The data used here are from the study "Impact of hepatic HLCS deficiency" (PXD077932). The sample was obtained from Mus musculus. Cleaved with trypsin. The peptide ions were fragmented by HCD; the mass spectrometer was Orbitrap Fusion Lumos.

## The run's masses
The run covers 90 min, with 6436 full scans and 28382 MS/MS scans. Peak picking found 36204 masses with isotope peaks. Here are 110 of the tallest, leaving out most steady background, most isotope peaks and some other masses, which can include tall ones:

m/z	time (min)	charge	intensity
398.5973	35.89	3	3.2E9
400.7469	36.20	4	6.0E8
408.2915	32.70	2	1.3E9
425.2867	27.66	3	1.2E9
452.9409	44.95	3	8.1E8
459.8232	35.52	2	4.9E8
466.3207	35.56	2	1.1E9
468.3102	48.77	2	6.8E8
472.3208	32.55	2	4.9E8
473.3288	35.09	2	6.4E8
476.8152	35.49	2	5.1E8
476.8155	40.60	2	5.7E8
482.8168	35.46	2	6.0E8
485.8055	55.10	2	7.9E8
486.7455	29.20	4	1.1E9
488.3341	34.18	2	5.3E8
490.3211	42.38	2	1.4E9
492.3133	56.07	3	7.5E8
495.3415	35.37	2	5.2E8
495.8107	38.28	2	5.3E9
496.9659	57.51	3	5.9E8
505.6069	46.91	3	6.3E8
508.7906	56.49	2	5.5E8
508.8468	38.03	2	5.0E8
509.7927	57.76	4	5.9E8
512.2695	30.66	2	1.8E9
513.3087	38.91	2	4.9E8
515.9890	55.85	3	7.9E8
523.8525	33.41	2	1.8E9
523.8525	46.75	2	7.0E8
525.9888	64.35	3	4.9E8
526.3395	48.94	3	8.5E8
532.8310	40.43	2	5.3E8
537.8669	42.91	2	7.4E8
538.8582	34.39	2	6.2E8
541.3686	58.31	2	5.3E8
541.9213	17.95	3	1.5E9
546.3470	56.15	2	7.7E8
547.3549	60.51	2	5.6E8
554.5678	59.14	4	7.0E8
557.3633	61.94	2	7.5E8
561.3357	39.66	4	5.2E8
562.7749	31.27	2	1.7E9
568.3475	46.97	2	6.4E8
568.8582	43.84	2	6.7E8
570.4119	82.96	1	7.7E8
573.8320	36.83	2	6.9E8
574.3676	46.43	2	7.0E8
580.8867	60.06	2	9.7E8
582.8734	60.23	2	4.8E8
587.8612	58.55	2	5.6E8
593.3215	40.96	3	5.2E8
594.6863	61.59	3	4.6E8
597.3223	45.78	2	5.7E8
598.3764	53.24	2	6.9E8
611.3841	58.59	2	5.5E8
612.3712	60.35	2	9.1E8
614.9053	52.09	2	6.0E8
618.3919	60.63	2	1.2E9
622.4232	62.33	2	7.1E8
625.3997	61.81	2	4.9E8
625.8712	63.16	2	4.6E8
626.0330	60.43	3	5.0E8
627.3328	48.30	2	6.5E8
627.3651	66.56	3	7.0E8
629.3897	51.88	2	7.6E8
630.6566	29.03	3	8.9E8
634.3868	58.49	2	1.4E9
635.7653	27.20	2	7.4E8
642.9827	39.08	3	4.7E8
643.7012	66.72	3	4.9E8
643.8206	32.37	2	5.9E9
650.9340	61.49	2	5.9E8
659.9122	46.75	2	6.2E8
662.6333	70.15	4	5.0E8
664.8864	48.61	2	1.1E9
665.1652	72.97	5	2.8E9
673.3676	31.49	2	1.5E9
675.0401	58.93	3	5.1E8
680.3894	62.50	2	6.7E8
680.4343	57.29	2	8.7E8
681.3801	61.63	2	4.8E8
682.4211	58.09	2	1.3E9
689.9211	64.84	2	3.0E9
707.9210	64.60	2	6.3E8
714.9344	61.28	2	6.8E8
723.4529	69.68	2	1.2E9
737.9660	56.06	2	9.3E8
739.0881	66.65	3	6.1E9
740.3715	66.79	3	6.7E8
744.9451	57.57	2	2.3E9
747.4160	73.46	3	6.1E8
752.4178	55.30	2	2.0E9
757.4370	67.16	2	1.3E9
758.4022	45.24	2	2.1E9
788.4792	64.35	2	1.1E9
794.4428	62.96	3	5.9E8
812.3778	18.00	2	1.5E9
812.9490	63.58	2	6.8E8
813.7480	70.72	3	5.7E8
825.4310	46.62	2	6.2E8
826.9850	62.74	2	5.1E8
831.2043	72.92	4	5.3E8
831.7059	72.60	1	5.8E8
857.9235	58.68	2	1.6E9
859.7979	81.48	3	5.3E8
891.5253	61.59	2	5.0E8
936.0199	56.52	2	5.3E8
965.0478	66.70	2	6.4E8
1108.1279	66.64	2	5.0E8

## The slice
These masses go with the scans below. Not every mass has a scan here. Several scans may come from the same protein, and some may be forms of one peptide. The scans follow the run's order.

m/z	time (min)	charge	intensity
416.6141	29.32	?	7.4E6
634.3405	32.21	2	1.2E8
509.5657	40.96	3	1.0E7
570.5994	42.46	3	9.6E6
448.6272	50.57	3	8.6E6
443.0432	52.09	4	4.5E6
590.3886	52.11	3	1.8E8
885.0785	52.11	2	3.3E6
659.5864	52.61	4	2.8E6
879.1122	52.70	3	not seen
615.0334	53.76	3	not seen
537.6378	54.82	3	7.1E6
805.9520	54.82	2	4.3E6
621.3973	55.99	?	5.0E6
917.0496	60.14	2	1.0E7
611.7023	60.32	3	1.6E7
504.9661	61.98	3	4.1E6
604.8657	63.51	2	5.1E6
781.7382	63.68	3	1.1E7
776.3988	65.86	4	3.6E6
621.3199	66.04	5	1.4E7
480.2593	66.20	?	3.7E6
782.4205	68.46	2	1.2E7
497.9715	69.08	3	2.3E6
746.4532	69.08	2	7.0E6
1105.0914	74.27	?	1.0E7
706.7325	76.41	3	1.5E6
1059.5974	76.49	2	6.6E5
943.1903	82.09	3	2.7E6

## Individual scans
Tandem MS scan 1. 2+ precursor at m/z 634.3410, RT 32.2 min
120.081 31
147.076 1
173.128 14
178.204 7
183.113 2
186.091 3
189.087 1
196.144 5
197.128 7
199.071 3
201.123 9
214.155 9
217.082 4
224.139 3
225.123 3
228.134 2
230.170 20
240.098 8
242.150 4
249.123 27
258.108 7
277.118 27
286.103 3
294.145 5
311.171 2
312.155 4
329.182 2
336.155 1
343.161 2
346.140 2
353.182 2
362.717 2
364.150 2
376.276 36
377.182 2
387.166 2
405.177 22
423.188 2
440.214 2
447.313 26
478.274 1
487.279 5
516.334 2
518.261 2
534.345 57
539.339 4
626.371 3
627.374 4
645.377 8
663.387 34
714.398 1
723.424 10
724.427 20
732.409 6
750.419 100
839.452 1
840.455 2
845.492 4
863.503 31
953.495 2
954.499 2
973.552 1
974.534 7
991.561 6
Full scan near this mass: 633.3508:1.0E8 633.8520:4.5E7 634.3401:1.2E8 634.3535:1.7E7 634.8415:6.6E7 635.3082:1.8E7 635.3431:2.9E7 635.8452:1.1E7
Call: FEQLSESAK(tmt) (0.99)
Labelled peaks:
imm F: 120.08
LS-CO internal: 173.13
LS-H2O internal: 183.11
SE-CO internal: 189.09
SE-H2O internal: 199.07
LS internal: 201.12
QL-CO internal: 214.16
SE internal: 217.08
cleaved tag: 230.17
EQ-H2O internal: 240.10
QL internal: 242.15
a2: 249.12
EQ internal: 258.11
b2: 277.12
QLS-H2O internal: 311.17
QLS internal: 329.18
y1: 376.28
a3: 377.18
b3-H2O: 387.17
b3: 405.18
y2: 447.31
y7-H2O 2+: 487.28
y3-H2O: 516.33
b4: 518.26
y3: 534.35
y4-H2O: 645.38
y4: 663.39
y5-H2O: 732.41
y5: 750.42
y6-H2O: 845.49
y6: 863.50
y7-H2O: 973.55
y7-NH3: 974.53
y7: 991.56

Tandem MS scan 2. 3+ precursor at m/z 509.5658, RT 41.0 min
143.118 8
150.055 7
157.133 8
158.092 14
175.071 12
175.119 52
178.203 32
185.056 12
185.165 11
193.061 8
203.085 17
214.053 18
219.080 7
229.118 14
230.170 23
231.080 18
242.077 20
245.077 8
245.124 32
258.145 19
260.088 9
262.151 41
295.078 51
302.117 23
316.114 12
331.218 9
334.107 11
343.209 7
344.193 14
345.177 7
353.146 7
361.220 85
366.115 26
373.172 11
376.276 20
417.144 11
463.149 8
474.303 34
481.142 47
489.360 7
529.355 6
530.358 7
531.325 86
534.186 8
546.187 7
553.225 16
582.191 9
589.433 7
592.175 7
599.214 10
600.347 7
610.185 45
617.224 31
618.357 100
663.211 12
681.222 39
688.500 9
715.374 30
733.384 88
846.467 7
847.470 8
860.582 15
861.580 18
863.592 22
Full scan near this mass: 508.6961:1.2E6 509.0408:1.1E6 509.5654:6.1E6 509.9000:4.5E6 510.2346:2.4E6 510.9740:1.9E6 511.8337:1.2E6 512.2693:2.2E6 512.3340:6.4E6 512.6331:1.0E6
Call: no reliable match

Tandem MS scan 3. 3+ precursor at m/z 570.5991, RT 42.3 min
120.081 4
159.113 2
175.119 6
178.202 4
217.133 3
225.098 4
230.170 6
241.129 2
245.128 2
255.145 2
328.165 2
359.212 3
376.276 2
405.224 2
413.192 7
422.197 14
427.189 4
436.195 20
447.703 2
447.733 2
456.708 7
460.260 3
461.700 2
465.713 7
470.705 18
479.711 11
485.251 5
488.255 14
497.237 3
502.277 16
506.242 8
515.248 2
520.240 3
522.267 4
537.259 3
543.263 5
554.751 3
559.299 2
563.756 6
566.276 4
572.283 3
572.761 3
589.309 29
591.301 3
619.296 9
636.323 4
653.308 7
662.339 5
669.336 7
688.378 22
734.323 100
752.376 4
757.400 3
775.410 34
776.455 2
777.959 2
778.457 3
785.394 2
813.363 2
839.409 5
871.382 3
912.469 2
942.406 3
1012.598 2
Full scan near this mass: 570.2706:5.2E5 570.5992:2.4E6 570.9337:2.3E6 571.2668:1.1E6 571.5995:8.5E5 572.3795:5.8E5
Call: (tmt)-EEMDHSVSPFM(ox)R (0.99)
Labelled peaks:
imm F: 120.08
y1: 175.12
PF-CO internal: 217.13
HS internal: 225.10
cleaved tag: 230.17
PF internal: 245.13
b1: 359.21
y3-CH4SO: 405.22
b5-H2O 2+: 427.19
b5 2+: 436.20
a2: 460.26
b6-H2O 2+: 470.71
b6 2+: 479.71
b2: 488.26
y4-CH4SO: 502.28
b7-H2O 2+: 520.24
b8-H2O 2+: 563.76
y4: 566.28
b8 2+: 572.76
y5-CH4SO: 589.31
a3: 591.30
b3: 619.30
y5: 653.31
y6-CH4SO: 688.38
b4: 734.32
y6: 752.38
y7-CH4SO: 775.41
y7: 839.41
b5: 871.38
y8-CH4SO: 912.47

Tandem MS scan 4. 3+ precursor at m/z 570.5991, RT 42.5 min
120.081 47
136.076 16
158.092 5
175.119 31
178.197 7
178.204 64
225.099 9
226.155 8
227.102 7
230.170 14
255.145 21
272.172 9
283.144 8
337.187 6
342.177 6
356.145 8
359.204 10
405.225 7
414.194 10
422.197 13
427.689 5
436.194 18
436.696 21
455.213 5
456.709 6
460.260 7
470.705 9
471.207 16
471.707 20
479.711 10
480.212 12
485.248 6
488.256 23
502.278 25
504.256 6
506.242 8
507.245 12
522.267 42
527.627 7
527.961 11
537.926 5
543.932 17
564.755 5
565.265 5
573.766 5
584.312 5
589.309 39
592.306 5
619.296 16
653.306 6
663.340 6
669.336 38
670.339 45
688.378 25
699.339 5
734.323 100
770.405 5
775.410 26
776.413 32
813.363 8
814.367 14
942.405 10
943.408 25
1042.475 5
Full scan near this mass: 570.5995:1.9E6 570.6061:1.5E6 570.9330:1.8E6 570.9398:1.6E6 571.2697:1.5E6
Same precursor as scan 3 and at about the same time. Recurring here: that scan's b2, b3, b4, b5 2+, b6 2+, y1 and y5.
Call: (tmt)-EEMDHSVSPFM(ox)R (0.99)
Labelled peaks:
imm F: 120.08
y1-NH3: 158.09
y1: 175.12
cleaved tag: 230.17
y3-CH4SO: 405.23
b5 2+: 436.19
a2: 460.26
b6-H2O 2+: 470.71
b6 2+: 479.71
b2: 488.26
y4-CH4SO: 502.28
y5-CH4SO: 589.31
b3: 619.30
y5: 653.31
y6-CH4SO: 688.38
b4: 734.32
y7-CH4SO: 775.41

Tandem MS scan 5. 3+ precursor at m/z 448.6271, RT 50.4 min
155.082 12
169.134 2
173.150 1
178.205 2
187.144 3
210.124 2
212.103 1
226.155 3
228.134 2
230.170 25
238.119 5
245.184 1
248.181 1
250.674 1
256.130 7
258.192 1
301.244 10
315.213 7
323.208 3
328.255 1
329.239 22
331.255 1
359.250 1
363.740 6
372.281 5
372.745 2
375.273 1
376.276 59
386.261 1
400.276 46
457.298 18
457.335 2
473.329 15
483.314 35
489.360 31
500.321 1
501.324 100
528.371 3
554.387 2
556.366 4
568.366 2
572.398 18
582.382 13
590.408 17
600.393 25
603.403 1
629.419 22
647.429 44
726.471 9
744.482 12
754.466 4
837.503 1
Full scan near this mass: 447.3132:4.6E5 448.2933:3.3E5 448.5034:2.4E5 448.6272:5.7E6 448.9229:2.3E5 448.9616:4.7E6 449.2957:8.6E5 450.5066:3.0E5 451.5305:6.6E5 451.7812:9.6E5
Call: (tmt)-VATVPGTLK(tmt) (0.99)
Labelled peaks:
PG internal: 155.08
cleaved tag: 230.17
PGT-H2O internal: 238.12
y2 2+: 245.18
PGT internal: 256.13
a1: 301.24
y4-H2O 2+: 315.21
b1: 329.24
y1-NH3: 359.25
y5-H2O 2+: 363.74
a2: 372.28
y5 2+: 372.75
y1: 376.28
b2: 400.28
a3: 473.33
b3-H2O: 483.31
y2: 489.36
b3: 501.32
y3-H2O: 572.40
b4-H2O: 582.38
y3: 590.41
b4: 600.39
y4-H2O: 629.42
y4: 647.43
y5-H2O: 726.47
y5: 744.48
b6: 754.47
b7-H2O: 837.50

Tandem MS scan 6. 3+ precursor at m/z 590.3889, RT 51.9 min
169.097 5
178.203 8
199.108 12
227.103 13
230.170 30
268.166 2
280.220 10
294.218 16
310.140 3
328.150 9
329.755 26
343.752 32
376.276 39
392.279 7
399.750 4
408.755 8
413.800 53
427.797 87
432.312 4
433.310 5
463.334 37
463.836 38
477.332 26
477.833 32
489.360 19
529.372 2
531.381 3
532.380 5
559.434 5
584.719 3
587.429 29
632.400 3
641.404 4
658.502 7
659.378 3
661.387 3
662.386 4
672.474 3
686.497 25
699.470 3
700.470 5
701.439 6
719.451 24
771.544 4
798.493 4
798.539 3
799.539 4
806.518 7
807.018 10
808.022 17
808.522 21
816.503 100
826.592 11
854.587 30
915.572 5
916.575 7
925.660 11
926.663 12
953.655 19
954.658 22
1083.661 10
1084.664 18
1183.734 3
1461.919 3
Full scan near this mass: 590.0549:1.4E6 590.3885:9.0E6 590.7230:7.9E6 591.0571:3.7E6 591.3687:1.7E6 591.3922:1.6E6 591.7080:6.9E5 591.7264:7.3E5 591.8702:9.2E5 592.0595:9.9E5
Call: (tmt)-K(tmt)VPAVPETLK(tmt) (0.99)
Labelled peaks:
PA internal: 169.10
PE-CO internal: 199.11
PE internal: 227.10
cleaved tag: 230.17
VPA internal: 268.17
b1 2+: 294.22
PET-H2O internal: 310.14
PET internal: 328.15
b2 2+: 343.75
y1: 376.28
b3 2+: 392.28
y5-H2O 2+: 399.75
y5 2+: 408.76
b4 2+: 427.80
b5 2+: 477.33
y2: 489.36
a1: 559.43
parent-NH3 3+: 584.72
b1: 587.43
a2: 658.50
b2: 686.50
y4-H2O: 701.44
y4: 719.45
y5-H2O: 798.49
y5: 816.50
a4: 826.59
b4: 854.59
y6: 915.57
a5: 925.66
a5 isotope: 926.66
b5: 953.66
b5 isotope: 954.66
y8: 1083.66

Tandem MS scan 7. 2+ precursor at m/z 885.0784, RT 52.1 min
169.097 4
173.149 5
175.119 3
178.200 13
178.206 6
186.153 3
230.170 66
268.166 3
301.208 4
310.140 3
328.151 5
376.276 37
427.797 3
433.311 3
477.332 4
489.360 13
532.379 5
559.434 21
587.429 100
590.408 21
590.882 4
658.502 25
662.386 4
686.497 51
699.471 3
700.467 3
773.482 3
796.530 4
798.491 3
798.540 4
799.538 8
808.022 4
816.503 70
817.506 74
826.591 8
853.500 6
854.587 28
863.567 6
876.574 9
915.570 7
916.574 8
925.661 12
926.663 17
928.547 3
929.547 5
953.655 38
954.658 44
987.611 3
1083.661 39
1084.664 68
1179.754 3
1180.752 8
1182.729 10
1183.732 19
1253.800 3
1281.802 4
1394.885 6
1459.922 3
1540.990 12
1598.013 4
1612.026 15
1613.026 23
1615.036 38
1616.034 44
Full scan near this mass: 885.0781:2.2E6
Same neutral mass as scan 6, at another charge and at about the same time. Recurring here: that scan's b4, b5, b5 2+, y1, y2, y5, y6 and y8.
Call: (tmt)-K(tmt)VPAVPETLK(tmt) (0.99)
Labelled peaks:
PA internal: 169.10
cleaved tag: 230.17
VPA internal: 268.17
PET-H2O internal: 310.14
PET internal: 328.15
y1: 376.28
b5 2+: 477.33
y2: 489.36
a1: 559.43
b1: 587.43
y3: 590.41
a2: 658.50
b2: 686.50
y5-H2O: 798.49
y5: 816.50
a4: 826.59
b4: 854.59
parent-NH3 2+: 876.57
y6: 915.57
a5: 925.66
b5: 953.66
b5 isotope: 954.66
y8: 1083.66
b7: 1179.75
y9: 1182.73

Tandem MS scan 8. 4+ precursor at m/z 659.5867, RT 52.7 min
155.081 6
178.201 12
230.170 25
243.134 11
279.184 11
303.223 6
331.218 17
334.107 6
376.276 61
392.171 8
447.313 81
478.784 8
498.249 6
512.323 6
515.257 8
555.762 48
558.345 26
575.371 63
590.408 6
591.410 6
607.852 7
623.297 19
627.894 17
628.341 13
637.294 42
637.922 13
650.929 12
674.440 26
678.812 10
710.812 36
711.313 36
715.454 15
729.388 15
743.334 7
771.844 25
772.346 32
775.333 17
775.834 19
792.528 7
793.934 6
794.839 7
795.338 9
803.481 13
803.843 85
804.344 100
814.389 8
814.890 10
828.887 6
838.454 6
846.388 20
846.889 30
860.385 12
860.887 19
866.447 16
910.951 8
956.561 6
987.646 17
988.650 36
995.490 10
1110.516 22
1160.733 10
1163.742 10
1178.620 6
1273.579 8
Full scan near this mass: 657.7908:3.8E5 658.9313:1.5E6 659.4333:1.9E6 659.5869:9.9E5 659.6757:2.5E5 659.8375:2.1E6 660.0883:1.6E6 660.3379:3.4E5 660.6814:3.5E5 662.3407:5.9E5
Call: RGATELTHEDYM(ox)EGILEVQAK(tmt) (0.99)
Labelled peaks:
cleaved tag: 230.17
EL internal: 243.13
M(ox)EG internal: 334.11
y1: 376.28
y2: 447.31
b9 2+: 498.25
b5: 515.26
b10 2+: 555.76
y3-NH3: 558.35
y3: 575.37
b6: 628.34
b11 2+: 637.29
y4: 674.44
b12 2+: 710.81
b12 2+ isotope: 711.31
b7: 729.39
b13 2+: 775.33
b13 2+ isotope: 775.83
b14-H2O 2+: 794.84
b14-H2O 2+ isotope: 795.34
y5: 803.48
b14 2+: 803.84
b14 2+ isotope: 804.34
a8: 838.45
b15 2+: 860.39
b15 2+ isotope: 860.89
b8: 866.45
b9: 995.49
b10: 1110.52
b11: 1273.58

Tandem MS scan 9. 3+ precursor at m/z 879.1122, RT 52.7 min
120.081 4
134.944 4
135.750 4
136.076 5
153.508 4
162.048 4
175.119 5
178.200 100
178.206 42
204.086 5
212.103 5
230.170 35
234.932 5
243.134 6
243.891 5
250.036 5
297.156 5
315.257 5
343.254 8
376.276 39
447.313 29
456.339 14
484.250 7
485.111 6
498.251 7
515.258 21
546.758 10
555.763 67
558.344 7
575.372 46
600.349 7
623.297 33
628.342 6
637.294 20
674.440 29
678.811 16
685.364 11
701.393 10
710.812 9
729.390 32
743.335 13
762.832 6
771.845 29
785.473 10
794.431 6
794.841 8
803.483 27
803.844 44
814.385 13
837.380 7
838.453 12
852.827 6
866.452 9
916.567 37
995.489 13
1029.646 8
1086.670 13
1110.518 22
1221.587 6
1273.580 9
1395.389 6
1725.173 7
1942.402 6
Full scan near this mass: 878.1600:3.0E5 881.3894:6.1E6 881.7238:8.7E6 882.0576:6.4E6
Same neutral mass as scan 8, in a different charge state and at about the same time. Shared peaks include scan 8's b11 2+, b12 2+, b14 2+, y1, y2, y3, y4 and y5.
Call: RGATELTHEDYM(ox)EGILEVQAK(tmt) (0.99)
Labelled peaks:
imm Y: 136.08
cleaved tag: 230.17
EL internal: 243.13
y1: 376.28
y2: 447.31
b9 2+: 498.25
b5: 515.26
b10-H2O 2+: 546.76
b10 2+: 555.76
y3-NH3: 558.34
y3: 575.37
a6: 600.35
b6: 628.34
b11 2+: 637.29
y4: 674.44
a7: 701.39
b12 2+: 710.81
b7: 729.39
y5-H2O: 785.47
b14-H2O 2+: 794.84
y5: 803.48
b14 2+: 803.84
a8: 838.45
b8: 866.45
y6: 916.57
b9: 995.49
y7: 1029.65
y8: 1086.67
b10: 1110.52
b11: 1273.58

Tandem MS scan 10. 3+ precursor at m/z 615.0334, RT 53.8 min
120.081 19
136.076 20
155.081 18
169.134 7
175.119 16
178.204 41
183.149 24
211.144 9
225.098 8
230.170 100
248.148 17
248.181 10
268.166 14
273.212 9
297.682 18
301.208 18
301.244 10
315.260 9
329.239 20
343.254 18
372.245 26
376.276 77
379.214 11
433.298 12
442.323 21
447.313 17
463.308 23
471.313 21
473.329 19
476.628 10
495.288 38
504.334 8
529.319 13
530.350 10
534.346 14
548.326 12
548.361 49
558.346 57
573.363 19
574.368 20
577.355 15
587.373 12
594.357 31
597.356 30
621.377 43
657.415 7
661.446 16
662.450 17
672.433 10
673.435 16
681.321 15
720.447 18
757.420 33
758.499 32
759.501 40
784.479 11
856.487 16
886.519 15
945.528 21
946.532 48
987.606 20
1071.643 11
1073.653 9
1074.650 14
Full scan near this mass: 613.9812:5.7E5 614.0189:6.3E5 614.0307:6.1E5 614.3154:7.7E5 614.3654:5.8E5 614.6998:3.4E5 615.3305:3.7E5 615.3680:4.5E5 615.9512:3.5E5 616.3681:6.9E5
Call: (tmt)-GAHVYVPGIVSASK(tmt) (0.98)
Labelled peaks:
imm Y: 136.08
cleaved tag: 230.17
b3 2+: 248.15
PGI internal: 268.17
b4 2+: 297.68
y1: 376.28
b5 2+: 379.21
y2: 463.31
b3: 495.29
y3: 534.35
b4: 594.36
y4: 621.38
y5: 720.45
b5: 757.42
b6: 856.49
y8: 987.61
Likely co-fragmented peptide: (tmt)-VIMVTGDHPITAK(tmt), charge 3, m/z 614.03; its peaks: b2 442.32, y2 447.31, y3 548.36, b3 573.36, y4 661.45, b4 672.43, y5 758.50, b7 945.53

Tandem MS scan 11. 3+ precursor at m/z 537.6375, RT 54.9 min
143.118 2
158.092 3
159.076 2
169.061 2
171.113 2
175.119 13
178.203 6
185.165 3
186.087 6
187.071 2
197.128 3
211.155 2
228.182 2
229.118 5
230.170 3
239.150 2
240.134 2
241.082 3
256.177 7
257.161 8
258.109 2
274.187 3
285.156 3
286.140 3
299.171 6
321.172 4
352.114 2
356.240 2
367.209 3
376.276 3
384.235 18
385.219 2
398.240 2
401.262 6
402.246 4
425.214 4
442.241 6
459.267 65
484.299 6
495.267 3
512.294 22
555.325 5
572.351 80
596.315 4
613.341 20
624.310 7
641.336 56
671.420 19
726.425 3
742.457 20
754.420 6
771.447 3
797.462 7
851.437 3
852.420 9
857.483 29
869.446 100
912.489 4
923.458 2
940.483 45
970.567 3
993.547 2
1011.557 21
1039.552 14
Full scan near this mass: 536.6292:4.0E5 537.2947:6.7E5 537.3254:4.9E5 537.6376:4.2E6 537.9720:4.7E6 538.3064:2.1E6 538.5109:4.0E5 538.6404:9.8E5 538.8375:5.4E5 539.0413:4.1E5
Call: RVQQEIDAVIGQVR (0.99)
Labelled peaks:
AV-CO internal: 143.12
y1-NH3: 158.09
DA-CO internal: 159.08
AV internal: 171.11
y1: 175.12
GQ internal: 186.09
DA internal: 187.07
a2: 228.18
ID internal: 229.12
b2-NH3: 239.15
b2: 256.18
y2-NH3: 257.16
QE internal: 258.11
y2: 274.19
GQV internal: 285.16
DAV internal: 286.14
IGQ internal: 299.17
b5 2+: 321.17
a3: 356.24
b3-NH3: 367.21
b3: 384.24
y3-NH3: 385.22
VIGQ internal: 398.24
y3: 402.25
y4-NH3: 442.24
y4: 459.27
a4: 484.30
b4-NH3: 495.27
b4: 512.29
y5-NH3: 555.33
y5: 572.35
a5: 613.34
b5-NH3: 624.31
b5: 641.34
y6: 671.42
a6: 726.43
y7: 742.46
b6: 754.42
b7-H2O: 851.44
b7-NH3: 852.42
y8: 857.48
b7: 869.45
a8: 912.49
b8-NH3: 923.46
b8: 940.48
y9: 970.57
a9: 1011.56
b9: 1039.55

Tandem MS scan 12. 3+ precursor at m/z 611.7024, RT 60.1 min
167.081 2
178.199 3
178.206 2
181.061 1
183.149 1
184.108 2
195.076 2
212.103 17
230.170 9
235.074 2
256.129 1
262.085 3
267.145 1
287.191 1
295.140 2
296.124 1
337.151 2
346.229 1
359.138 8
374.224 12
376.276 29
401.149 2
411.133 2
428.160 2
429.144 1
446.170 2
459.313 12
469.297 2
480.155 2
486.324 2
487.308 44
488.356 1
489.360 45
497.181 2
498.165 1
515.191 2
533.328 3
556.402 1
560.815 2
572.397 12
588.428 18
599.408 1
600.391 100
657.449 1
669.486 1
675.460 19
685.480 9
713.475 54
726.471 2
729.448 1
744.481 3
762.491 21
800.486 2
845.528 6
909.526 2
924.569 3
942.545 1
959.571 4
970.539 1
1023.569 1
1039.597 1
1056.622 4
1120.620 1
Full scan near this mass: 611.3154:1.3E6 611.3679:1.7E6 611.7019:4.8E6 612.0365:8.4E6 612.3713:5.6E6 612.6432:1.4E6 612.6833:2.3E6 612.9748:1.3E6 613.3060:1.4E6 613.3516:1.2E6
Call: (tmt)-GSILIPNM(ox)SSVLK(tmt) (0.99)
Labelled peaks:
PN-CO internal: 184.11
PN internal: 212.10
cleaved tag: 230.17
M(ox)S internal: 235.07
NM(ox) internal: 262.09
b1: 287.19
a2: 346.23
PNM(ox) internal: 359.14
b2: 374.22
y1: 376.28
PNM(ox)S internal: 446.17
a3: 459.31
b3-H2O: 469.30
b3: 487.31
y2: 489.36
y8 2+: 560.82
a4: 572.40
y3: 588.43
b4: 600.39
y4-H2O: 657.45
y4: 675.46
a5: 685.48
b5: 713.48
y5-H2O: 744.48
y5: 762.49
y6-CH4SO: 845.53
y6: 909.53
b7: 924.57
y7-CH4SO: 959.57
y7: 1023.57
y8-CH4SO: 1056.62
y8: 1120.62

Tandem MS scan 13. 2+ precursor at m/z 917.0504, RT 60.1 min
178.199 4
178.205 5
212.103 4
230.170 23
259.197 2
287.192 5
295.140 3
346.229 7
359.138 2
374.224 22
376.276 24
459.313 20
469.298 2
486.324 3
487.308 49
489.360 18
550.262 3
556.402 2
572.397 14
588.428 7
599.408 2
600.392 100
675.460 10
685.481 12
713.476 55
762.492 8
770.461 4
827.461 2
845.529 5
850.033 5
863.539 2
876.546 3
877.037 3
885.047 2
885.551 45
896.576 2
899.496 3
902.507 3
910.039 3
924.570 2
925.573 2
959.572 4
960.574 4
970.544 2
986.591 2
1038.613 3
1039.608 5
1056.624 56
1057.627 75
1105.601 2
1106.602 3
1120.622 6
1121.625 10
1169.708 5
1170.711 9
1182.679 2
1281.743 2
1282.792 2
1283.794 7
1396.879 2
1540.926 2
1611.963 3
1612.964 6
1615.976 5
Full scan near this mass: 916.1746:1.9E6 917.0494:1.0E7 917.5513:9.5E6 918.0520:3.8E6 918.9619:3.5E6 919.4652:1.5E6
Same neutral mass as scan 12, in a different charge state and at about the same time. Recurring here: that scan's b5, b7, y1, y2, y3, y4, y5 and y8.
Call: (tmt)-GSILIPNM(ox)SSVLK(tmt) (0.99)
Labelled peaks:
PN internal: 212.10
cleaved tag: 230.17
a1: 259.20
b1: 287.19
a2: 346.23
PNM(ox) internal: 359.14
b2: 374.22
y1: 376.28
a3: 459.31
b3-H2O: 469.30
b3: 487.31
y2: 489.36
a4: 572.40
y3: 588.43
b4: 600.39
y4: 675.46
a5: 685.48
b5: 713.48
y5: 762.49
y6-CH4SO: 845.53
parent-CH4SO 2+: 885.05
a7: 896.58
b7: 924.57
y7-CH4SO: 959.57
y7-CH4SO isotope: 960.57
y8-CH4SO: 1056.62
y8: 1120.62
y9-CH4SO: 1169.71
y10-CH4SO: 1282.79

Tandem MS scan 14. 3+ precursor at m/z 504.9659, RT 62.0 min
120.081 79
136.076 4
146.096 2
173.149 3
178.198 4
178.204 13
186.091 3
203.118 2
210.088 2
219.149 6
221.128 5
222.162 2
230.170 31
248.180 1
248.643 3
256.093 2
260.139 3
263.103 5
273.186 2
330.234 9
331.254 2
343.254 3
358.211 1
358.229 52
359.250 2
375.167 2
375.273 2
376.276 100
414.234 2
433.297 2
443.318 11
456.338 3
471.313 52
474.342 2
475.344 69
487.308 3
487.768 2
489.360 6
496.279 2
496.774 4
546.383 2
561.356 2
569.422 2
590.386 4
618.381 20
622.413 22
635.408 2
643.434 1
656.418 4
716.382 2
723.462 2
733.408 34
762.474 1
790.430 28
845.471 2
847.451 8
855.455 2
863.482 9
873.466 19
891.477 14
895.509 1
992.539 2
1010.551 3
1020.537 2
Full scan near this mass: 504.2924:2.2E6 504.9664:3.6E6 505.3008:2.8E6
Call: (tmt)-QIFN(deam)GTFVK(tmt) (0.99)
Labelled peaks:
imm F: 120.08
cleaved tag: 230.17
FN(deam) internal: 263.10
a1: 330.23
b1: 358.23
y1-NH3: 359.25
y1: 376.28
a2: 443.32
b2: 471.31
y2: 475.34
a3: 590.39
b3: 618.38
y3: 622.41
b4-NH3: 716.38
y4: 723.46
b4: 733.41
y5-H2O: 762.47
b5: 790.43
a6: 863.48
b6-H2O: 873.47
b6: 891.48
y6: 895.51
b7-H2O: 1020.54

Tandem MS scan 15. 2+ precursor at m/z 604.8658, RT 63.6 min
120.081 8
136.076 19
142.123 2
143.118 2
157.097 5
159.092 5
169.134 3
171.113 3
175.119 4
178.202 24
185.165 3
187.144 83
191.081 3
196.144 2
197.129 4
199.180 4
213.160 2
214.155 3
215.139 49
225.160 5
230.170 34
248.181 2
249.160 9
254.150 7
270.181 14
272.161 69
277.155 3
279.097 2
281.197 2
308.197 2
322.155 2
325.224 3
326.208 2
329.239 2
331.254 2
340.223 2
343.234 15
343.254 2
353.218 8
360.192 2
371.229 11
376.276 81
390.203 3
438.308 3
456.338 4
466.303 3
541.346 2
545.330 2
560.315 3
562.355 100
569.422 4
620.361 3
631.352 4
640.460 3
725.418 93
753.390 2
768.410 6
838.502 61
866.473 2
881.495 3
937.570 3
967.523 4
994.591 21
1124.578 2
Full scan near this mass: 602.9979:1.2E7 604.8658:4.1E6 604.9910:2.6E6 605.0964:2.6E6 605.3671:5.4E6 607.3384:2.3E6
Call: TLGVLYWK(tmt) (0.99)
Labelled peaks:
imm Y: 136.08
LG-CO internal: 143.12
GV internal: 157.10
imm W: 159.09
LG internal: 171.11
VL-CO internal: 185.17
a2: 187.14
b2-H2O: 197.13
VL internal: 213.16
b2: 215.14
cleaved tag: 230.17
LY-CO internal: 249.16
b3-H2O: 254.15
LGV internal: 270.18
b3: 272.16
LY internal: 277.16
a4: 343.23
b4-H2O: 353.22
b4: 371.23
y1: 376.28
b5-H2O: 466.30
y2-NH3: 545.33
y2: 562.36
y3: 725.42
y4: 838.50
y5: 937.57
y6: 994.59

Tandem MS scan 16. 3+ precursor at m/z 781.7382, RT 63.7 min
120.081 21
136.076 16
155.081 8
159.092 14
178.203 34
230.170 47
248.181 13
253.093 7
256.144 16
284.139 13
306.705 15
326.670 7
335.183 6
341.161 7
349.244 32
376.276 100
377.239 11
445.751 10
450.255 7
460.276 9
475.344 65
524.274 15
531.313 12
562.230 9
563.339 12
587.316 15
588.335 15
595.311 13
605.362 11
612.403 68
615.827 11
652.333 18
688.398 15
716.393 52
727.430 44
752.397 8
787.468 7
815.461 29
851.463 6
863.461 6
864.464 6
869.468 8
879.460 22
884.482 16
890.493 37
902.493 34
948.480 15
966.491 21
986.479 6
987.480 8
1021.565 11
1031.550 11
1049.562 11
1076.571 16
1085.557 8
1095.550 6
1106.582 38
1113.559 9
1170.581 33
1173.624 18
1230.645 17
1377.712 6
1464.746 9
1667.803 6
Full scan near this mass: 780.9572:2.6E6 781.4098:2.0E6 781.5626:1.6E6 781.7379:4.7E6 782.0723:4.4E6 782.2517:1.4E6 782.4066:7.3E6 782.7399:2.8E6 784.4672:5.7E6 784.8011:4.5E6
Call: (tmt)-FM(ox)AGQVSFGPWYDHVK(tmt) (0.99)
Labelled peaks:
imm F: 120.08
imm Y: 136.08
GP internal: 155.08
imm W: 159.09
cleaved tag: 230.17
DH internal: 253.09
PW-CO internal: 256.14
PW internal: 284.14
y3 2+: 306.71
GPW internal: 341.16
a1: 349.24
y1: 376.28
b1: 377.24
y5 2+: 445.75
b2-CH4SO: 460.28
y2: 475.34
b2: 524.27
b3-CH4SO: 531.31
PWYD internal: 562.23
y7 2+: 587.32
b4-CH4SO: 588.34
b3: 595.31
y3: 612.40
y8 2+: 615.83
b4: 652.33
b5-CH4SO: 716.39
y4: 727.43
b6-CH4SO: 815.46
a6: 851.46
b6: 879.46
y5: 890.49
b7-CH4SO: 902.49
b7-H2O: 948.48
b7: 966.49
b8-CH4SO: 1049.56
y6: 1076.57
b8-H2O: 1095.55
b9-CH4SO: 1106.58
b8: 1113.56
b9: 1170.58
y7: 1173.62
y8: 1230.65
y9: 1377.71
y10: 1464.75
b13-CH4SO: 1667.80

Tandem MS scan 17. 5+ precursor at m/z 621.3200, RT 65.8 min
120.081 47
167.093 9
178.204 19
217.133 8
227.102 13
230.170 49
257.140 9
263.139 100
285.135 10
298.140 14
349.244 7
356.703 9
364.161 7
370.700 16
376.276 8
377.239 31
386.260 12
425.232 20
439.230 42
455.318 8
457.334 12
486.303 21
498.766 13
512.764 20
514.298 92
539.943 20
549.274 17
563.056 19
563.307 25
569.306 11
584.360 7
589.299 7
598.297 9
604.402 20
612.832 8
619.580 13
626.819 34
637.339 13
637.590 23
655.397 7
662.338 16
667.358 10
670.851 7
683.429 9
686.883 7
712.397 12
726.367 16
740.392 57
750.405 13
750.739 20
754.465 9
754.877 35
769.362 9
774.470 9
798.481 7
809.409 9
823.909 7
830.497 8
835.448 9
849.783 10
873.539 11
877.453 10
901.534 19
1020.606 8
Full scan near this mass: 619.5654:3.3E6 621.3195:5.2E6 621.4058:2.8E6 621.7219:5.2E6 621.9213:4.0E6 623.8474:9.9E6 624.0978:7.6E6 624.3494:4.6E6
Call: (tmt)-FHPEHFLDAQGHFVK(tmt)PEAFM(ox)PF (0.95)
Labelled peaks:
imm F: 120.08
PE internal: 227.10
cleaved tag: 230.17
HF-CO internal: 257.14
y2: 263.14
HF internal: 285.14
PEA internal: 298.14
a1: 349.24
HPE internal: 364.16
b4 2+: 370.70
b1: 377.24
b5 2+: 439.23
K(tmt)P internal: 455.32
VK(tmt) internal: 457.33
a2: 486.30
b6 2+: 512.76
b2: 514.30
b12 3+: 549.27
b7 2+: 569.31
K(tmt)PE internal: 584.36
b13 3+: 598.30
FVK(tmt) internal: 604.40
b8 2+: 626.82
K(tmt)PEA internal: 655.40
b9 2+: 662.34
VK(tmt)PE internal: 683.43
a4: 712.40
b10 2+: 726.37
b4: 740.39
b15 3+: 750.41
b15 3+ isotope: 750.74
b11 2+: 754.88
b5: 877.45

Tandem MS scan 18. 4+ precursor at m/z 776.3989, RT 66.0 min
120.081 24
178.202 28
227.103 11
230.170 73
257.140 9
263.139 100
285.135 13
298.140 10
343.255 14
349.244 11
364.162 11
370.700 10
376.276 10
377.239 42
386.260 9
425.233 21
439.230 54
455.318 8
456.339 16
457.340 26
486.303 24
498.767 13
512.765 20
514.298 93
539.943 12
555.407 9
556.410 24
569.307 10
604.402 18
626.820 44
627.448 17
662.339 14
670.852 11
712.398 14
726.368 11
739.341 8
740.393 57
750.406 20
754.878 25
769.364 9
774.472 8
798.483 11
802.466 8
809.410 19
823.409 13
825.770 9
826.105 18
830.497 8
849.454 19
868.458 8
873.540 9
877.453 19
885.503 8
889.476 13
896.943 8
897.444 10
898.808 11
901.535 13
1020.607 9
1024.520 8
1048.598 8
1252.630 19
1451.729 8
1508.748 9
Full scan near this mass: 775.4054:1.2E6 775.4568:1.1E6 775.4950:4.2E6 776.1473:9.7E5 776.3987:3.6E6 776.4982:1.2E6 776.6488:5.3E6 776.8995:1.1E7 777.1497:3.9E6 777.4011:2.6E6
The same neutral mass as scan 17, in a different charge state and at about the same time. Shared peaks include that scan's b6 2+, b7 2+, b8 2+, b9 2+, b10 2+, b11 2+, b15 3+ and y2.
Call: (tmt)-FHPEHFLDAQGHFVK(tmt)PEAFM(ox)PF (0.98)
Labelled peaks:
imm F: 120.08
PE internal: 227.10
cleaved tag: 230.17
HF-CO internal: 257.14
y2: 263.14
HF internal: 285.14
PEA internal: 298.14
a1: 349.24
HPE internal: 364.16
b4 2+: 370.70
b1: 377.24
b5 2+: 439.23
K(tmt)P internal: 455.32
a2: 486.30
b6 2+: 512.77
b2: 514.30
b7 2+: 569.31
FVK(tmt) internal: 604.40
b8 2+: 626.82
b9 2+: 662.34
a4: 712.40
b10 2+: 726.37
PEHFLD internal: 739.34
b4: 740.39
b15 3+: 750.41
b11 2+: 754.88
b12 2+: 823.41
b17 3+: 825.77
b17 3+ isotope: 826.11
b18 3+: 849.45
b5: 877.45
b13 2+: 896.94
b13 2+ isotope: 897.44
b6: 1024.52
b8: 1252.63
b10: 1451.73
b11: 1508.75

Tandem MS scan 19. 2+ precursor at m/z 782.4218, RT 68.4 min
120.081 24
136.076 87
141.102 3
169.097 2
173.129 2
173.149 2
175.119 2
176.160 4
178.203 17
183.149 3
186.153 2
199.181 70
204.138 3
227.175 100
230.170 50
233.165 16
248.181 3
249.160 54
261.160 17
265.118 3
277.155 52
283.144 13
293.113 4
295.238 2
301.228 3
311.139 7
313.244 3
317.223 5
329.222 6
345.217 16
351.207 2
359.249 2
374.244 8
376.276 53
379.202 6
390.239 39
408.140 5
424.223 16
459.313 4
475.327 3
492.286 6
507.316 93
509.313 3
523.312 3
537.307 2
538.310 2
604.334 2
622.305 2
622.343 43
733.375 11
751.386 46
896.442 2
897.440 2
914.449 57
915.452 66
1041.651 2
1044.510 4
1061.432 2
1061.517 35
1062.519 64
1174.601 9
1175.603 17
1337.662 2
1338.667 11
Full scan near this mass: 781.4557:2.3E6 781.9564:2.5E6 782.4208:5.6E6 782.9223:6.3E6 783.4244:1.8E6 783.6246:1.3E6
Call: ILYLFYEDMK(tmt) (0.99)
Labelled peaks:
imm F: 120.08
imm Y: 136.08
a2: 199.18
b2: 227.18
cleaved tag: 230.17
LF-CO internal: 233.17
LY-CO internal: 249.16
LF internal: 261.16
YE-CO internal: 265.12
LY internal: 277.16
FY-CO internal: 283.14
YE internal: 293.11
FY internal: 311.14
y1-NH3: 359.25
y1: 376.28
b3: 390.24
YED internal: 408.14
YLF internal: 424.22
y2: 507.32
LYLF internal: 537.31
y3-H2O: 604.33
y3: 622.34
y4-H2O: 733.38
y4: 751.39
y5-H2O: 896.44
y5-H2O isotope: 897.44
y5: 914.45
y5 isotope: 915.45
y6: 1061.52
y7: 1174.60
y8: 1337.66

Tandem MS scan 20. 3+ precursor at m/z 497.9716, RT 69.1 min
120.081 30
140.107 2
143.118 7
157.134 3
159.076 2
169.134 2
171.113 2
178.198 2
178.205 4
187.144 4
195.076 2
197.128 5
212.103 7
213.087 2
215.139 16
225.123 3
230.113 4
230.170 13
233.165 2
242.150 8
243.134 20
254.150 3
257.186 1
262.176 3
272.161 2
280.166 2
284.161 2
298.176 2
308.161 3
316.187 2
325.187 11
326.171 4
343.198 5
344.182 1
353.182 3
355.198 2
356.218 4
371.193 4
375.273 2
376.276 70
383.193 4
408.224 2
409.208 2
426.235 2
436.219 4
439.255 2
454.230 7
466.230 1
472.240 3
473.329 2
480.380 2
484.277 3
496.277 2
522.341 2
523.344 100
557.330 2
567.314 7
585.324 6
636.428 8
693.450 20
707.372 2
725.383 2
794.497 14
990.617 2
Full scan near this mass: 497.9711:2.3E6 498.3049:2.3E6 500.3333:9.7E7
Call: IEIQTLTGLFK(tmt) (0.99)
Labelled peaks:
imm F: 120.08
GL-CO internal: 143.12
TG internal: 159.08
GL internal: 171.11
QT-H2O internal: 212.10
a2: 215.14
b2-H2O: 225.12
QT internal: 230.11
cleaved tag: 230.17
IQ internal: 242.15
b2: 243.13
LTG-H2O internal: 254.15
y2 2+: 262.18
LTG internal: 272.16
TLT-H2O internal: 298.18
TLT internal: 316.19
IQT-H2O internal: 325.19
IQT internal: 343.20
EIQ-H2O internal: 353.18
b3: 356.22
EIQ internal: 371.19
y1: 376.28
EIQT internal: 472.24
b4: 484.28
y2: 523.34
a5: 557.33
b5-H2O: 567.31
b5: 585.32
y3: 636.43
y4: 693.45
y5: 794.50
y7-H2O: 990.62

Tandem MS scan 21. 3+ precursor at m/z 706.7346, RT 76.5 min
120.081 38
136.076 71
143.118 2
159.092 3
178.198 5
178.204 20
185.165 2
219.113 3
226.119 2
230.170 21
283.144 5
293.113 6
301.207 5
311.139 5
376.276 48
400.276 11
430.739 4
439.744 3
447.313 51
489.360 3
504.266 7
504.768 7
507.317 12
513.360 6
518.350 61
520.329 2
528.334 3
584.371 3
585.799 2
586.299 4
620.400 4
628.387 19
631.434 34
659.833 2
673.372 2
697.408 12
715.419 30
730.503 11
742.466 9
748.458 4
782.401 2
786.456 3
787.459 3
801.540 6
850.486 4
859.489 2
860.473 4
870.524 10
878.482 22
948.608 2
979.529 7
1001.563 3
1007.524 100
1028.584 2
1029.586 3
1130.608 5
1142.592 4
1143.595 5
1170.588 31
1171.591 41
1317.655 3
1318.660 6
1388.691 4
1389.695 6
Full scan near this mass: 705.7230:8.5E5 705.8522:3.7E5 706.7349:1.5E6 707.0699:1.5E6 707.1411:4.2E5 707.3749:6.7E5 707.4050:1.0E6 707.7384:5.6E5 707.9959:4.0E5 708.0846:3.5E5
Call: (tmt)-AVLDSYEYFAVLAAK(tmt) (0.99)
Labelled peaks:
imm F: 120.08
imm Y: 136.08
FA internal: 219.11
cleaved tag: 230.17
YF-CO internal: 283.14
YE internal: 293.11
b1: 301.21
YF internal: 311.14
y1: 376.28
b2: 400.28
y2: 447.31
b3: 513.36
y3: 518.35
b4: 628.39
y4: 631.43
b5-H2O: 697.41
b5: 715.42
y5: 730.50
y6: 801.54
a6: 850.49
b6-H2O: 860.47
b6: 878.48
y7: 948.61
a7: 979.53
b7: 1007.52
a8: 1142.59
a8 isotope: 1143.60
b8: 1170.59
b8 isotope: 1171.59
b9: 1317.66
b10: 1388.69
b10 isotope: 1389.70

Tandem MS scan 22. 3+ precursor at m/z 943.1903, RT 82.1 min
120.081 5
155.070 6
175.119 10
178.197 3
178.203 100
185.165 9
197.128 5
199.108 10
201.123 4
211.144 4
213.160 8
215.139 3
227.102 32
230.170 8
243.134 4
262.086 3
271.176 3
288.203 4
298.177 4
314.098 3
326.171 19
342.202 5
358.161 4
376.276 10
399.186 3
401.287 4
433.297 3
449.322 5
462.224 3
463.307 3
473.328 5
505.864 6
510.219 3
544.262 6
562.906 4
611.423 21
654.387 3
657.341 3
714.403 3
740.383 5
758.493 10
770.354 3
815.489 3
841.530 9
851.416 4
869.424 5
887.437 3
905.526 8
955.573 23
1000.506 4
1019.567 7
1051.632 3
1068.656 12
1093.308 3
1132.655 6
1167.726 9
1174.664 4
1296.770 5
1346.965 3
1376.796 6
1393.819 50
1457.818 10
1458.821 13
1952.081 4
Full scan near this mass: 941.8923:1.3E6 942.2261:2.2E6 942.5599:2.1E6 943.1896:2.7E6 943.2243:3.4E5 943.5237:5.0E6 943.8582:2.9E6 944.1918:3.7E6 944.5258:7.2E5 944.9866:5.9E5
Call: VLEDSLTEISGLIPEVLNM(ox)FPILLR (0.99)
Labelled peaks:
imm F: 120.08
y1: 175.12
a2: 185.17
b2: 213.16
y2-NH3: 271.18
y2: 288.20
PEV internal: 326.17
b3: 342.20
LED internal: 358.16
y3: 401.29
b5: 544.26
y5: 611.42
b6: 657.34
b7-H2O: 740.38
y6: 758.49
y7-CH4SO: 841.53
b8-H2O: 869.42
b8: 887.44
y7: 905.53
y8-CH4SO: 955.57
y8: 1019.57
y9-CH4SO: 1068.66
y9: 1132.66
y10-CH4SO: 1167.73
y11-CH4SO: 1296.77
y12-CH4SO: 1393.82
y12: 1457.82
y12 isotope: 1458.82

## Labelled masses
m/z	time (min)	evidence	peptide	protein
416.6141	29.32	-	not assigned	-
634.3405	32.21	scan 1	FEQLSESAK(tmt)	Snx5
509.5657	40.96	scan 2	not assigned	-
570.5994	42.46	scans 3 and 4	(tmt)-EEMDHSVSPFM(ox)R	Sult1d1
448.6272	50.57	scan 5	(tmt)-VATVPGTLK(tmt)	Rpl7
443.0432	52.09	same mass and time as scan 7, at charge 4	(tmt)-K(tmt)VPAVPETLK(tmt)	Rpl7
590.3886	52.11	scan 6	(tmt)-K(tmt)VPAVPETLK(tmt)	Rpl7
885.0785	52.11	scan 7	(tmt)-K(tmt)VPAVPETLK(tmt)	Rpl7
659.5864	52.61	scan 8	RGATELTHEDYM(ox)EGILEVQAK(tmt)	Psmc3
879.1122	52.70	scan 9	RGATELTHEDYM(ox)EGILEVQAK(tmt)	Psmc3
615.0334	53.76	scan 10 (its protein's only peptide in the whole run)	(tmt)-GAHVYVPGIVSASK(tmt)	Nsun6 (rests on one peptide)
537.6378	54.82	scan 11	RVQQEIDAVIGQVR	Cyp2d10
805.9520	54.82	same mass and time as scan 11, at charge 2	RVQQEIDAVIGQVR	Cyp2d10
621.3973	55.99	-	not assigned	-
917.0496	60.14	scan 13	(tmt)-GSILIPNM(ox)SSVLK(tmt)	Cyp2d10
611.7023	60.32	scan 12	(tmt)-GSILIPNM(ox)SSVLK(tmt)	Cyp2d10
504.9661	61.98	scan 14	(tmt)-QIFN(deam)GTFVK(tmt)	Rpl7
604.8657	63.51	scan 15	TLGVLYWK(tmt)	Adi1
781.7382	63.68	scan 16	(tmt)-FM(ox)AGQVSFGPWYDHVK(tmt)	Sult1d1
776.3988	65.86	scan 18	(tmt)-FHPEHFLDAQGHFVK(tmt)PEAFM(ox)PF	Cyp2d10 (or a close relative)
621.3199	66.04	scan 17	(tmt)-FHPEHFLDAQGHFVK(tmt)PEAFM(ox)PF	Cyp2d10 (or a close relative)
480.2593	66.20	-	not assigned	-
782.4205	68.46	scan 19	ILYLFYEDMK(tmt)	Sult1d1 (or a close relative)
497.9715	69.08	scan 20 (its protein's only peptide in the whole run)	IEIQTLTGLFK(tmt)	Casp6 (rests on one peptide)
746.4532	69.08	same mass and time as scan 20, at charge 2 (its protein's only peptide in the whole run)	IEIQTLTGLFK(tmt)	Casp6 (rests on one peptide)
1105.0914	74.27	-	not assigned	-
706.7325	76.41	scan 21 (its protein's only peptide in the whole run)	(tmt)-AVLDSYEYFAVLAAK(tmt)	Mrps10 (rests on one peptide)
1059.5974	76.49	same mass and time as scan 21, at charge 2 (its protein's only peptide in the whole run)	(tmt)-AVLDSYEYFAVLAAK(tmt)	Mrps10 (rests on one peptide)
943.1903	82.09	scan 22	VLEDSLTEISGLIPEVLNM(ox)FPILLR	Cyp2d10

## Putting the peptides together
- Scans 3, 4, 16 and 19: 3 peptides of Sulfotransferase 1 family member D1 (Sult1d1, Q3UZZ6). These scans cover residues 162-177, 188-197 and 246-257 of its 295 residues. 1 of the peptides could also come from a close relative.
- Scans 5, 6, 7 and 14: 3 peptides of Large ribosomal subunit protein uL30 (Rpl7, P14148). These scans cover residues 11-19, 32-41 and 138-146 of its 270 residues.
- Scans 11, 12, 13, 17, 18 and 22: 4 peptides of Cytochrome P450 2D10 (Cyp2d10, P24456). These scans cover residues 211-235, 333-346, 395-407 and 418-439 of its 504 residues. 1 of the peptides could also come from a close relative.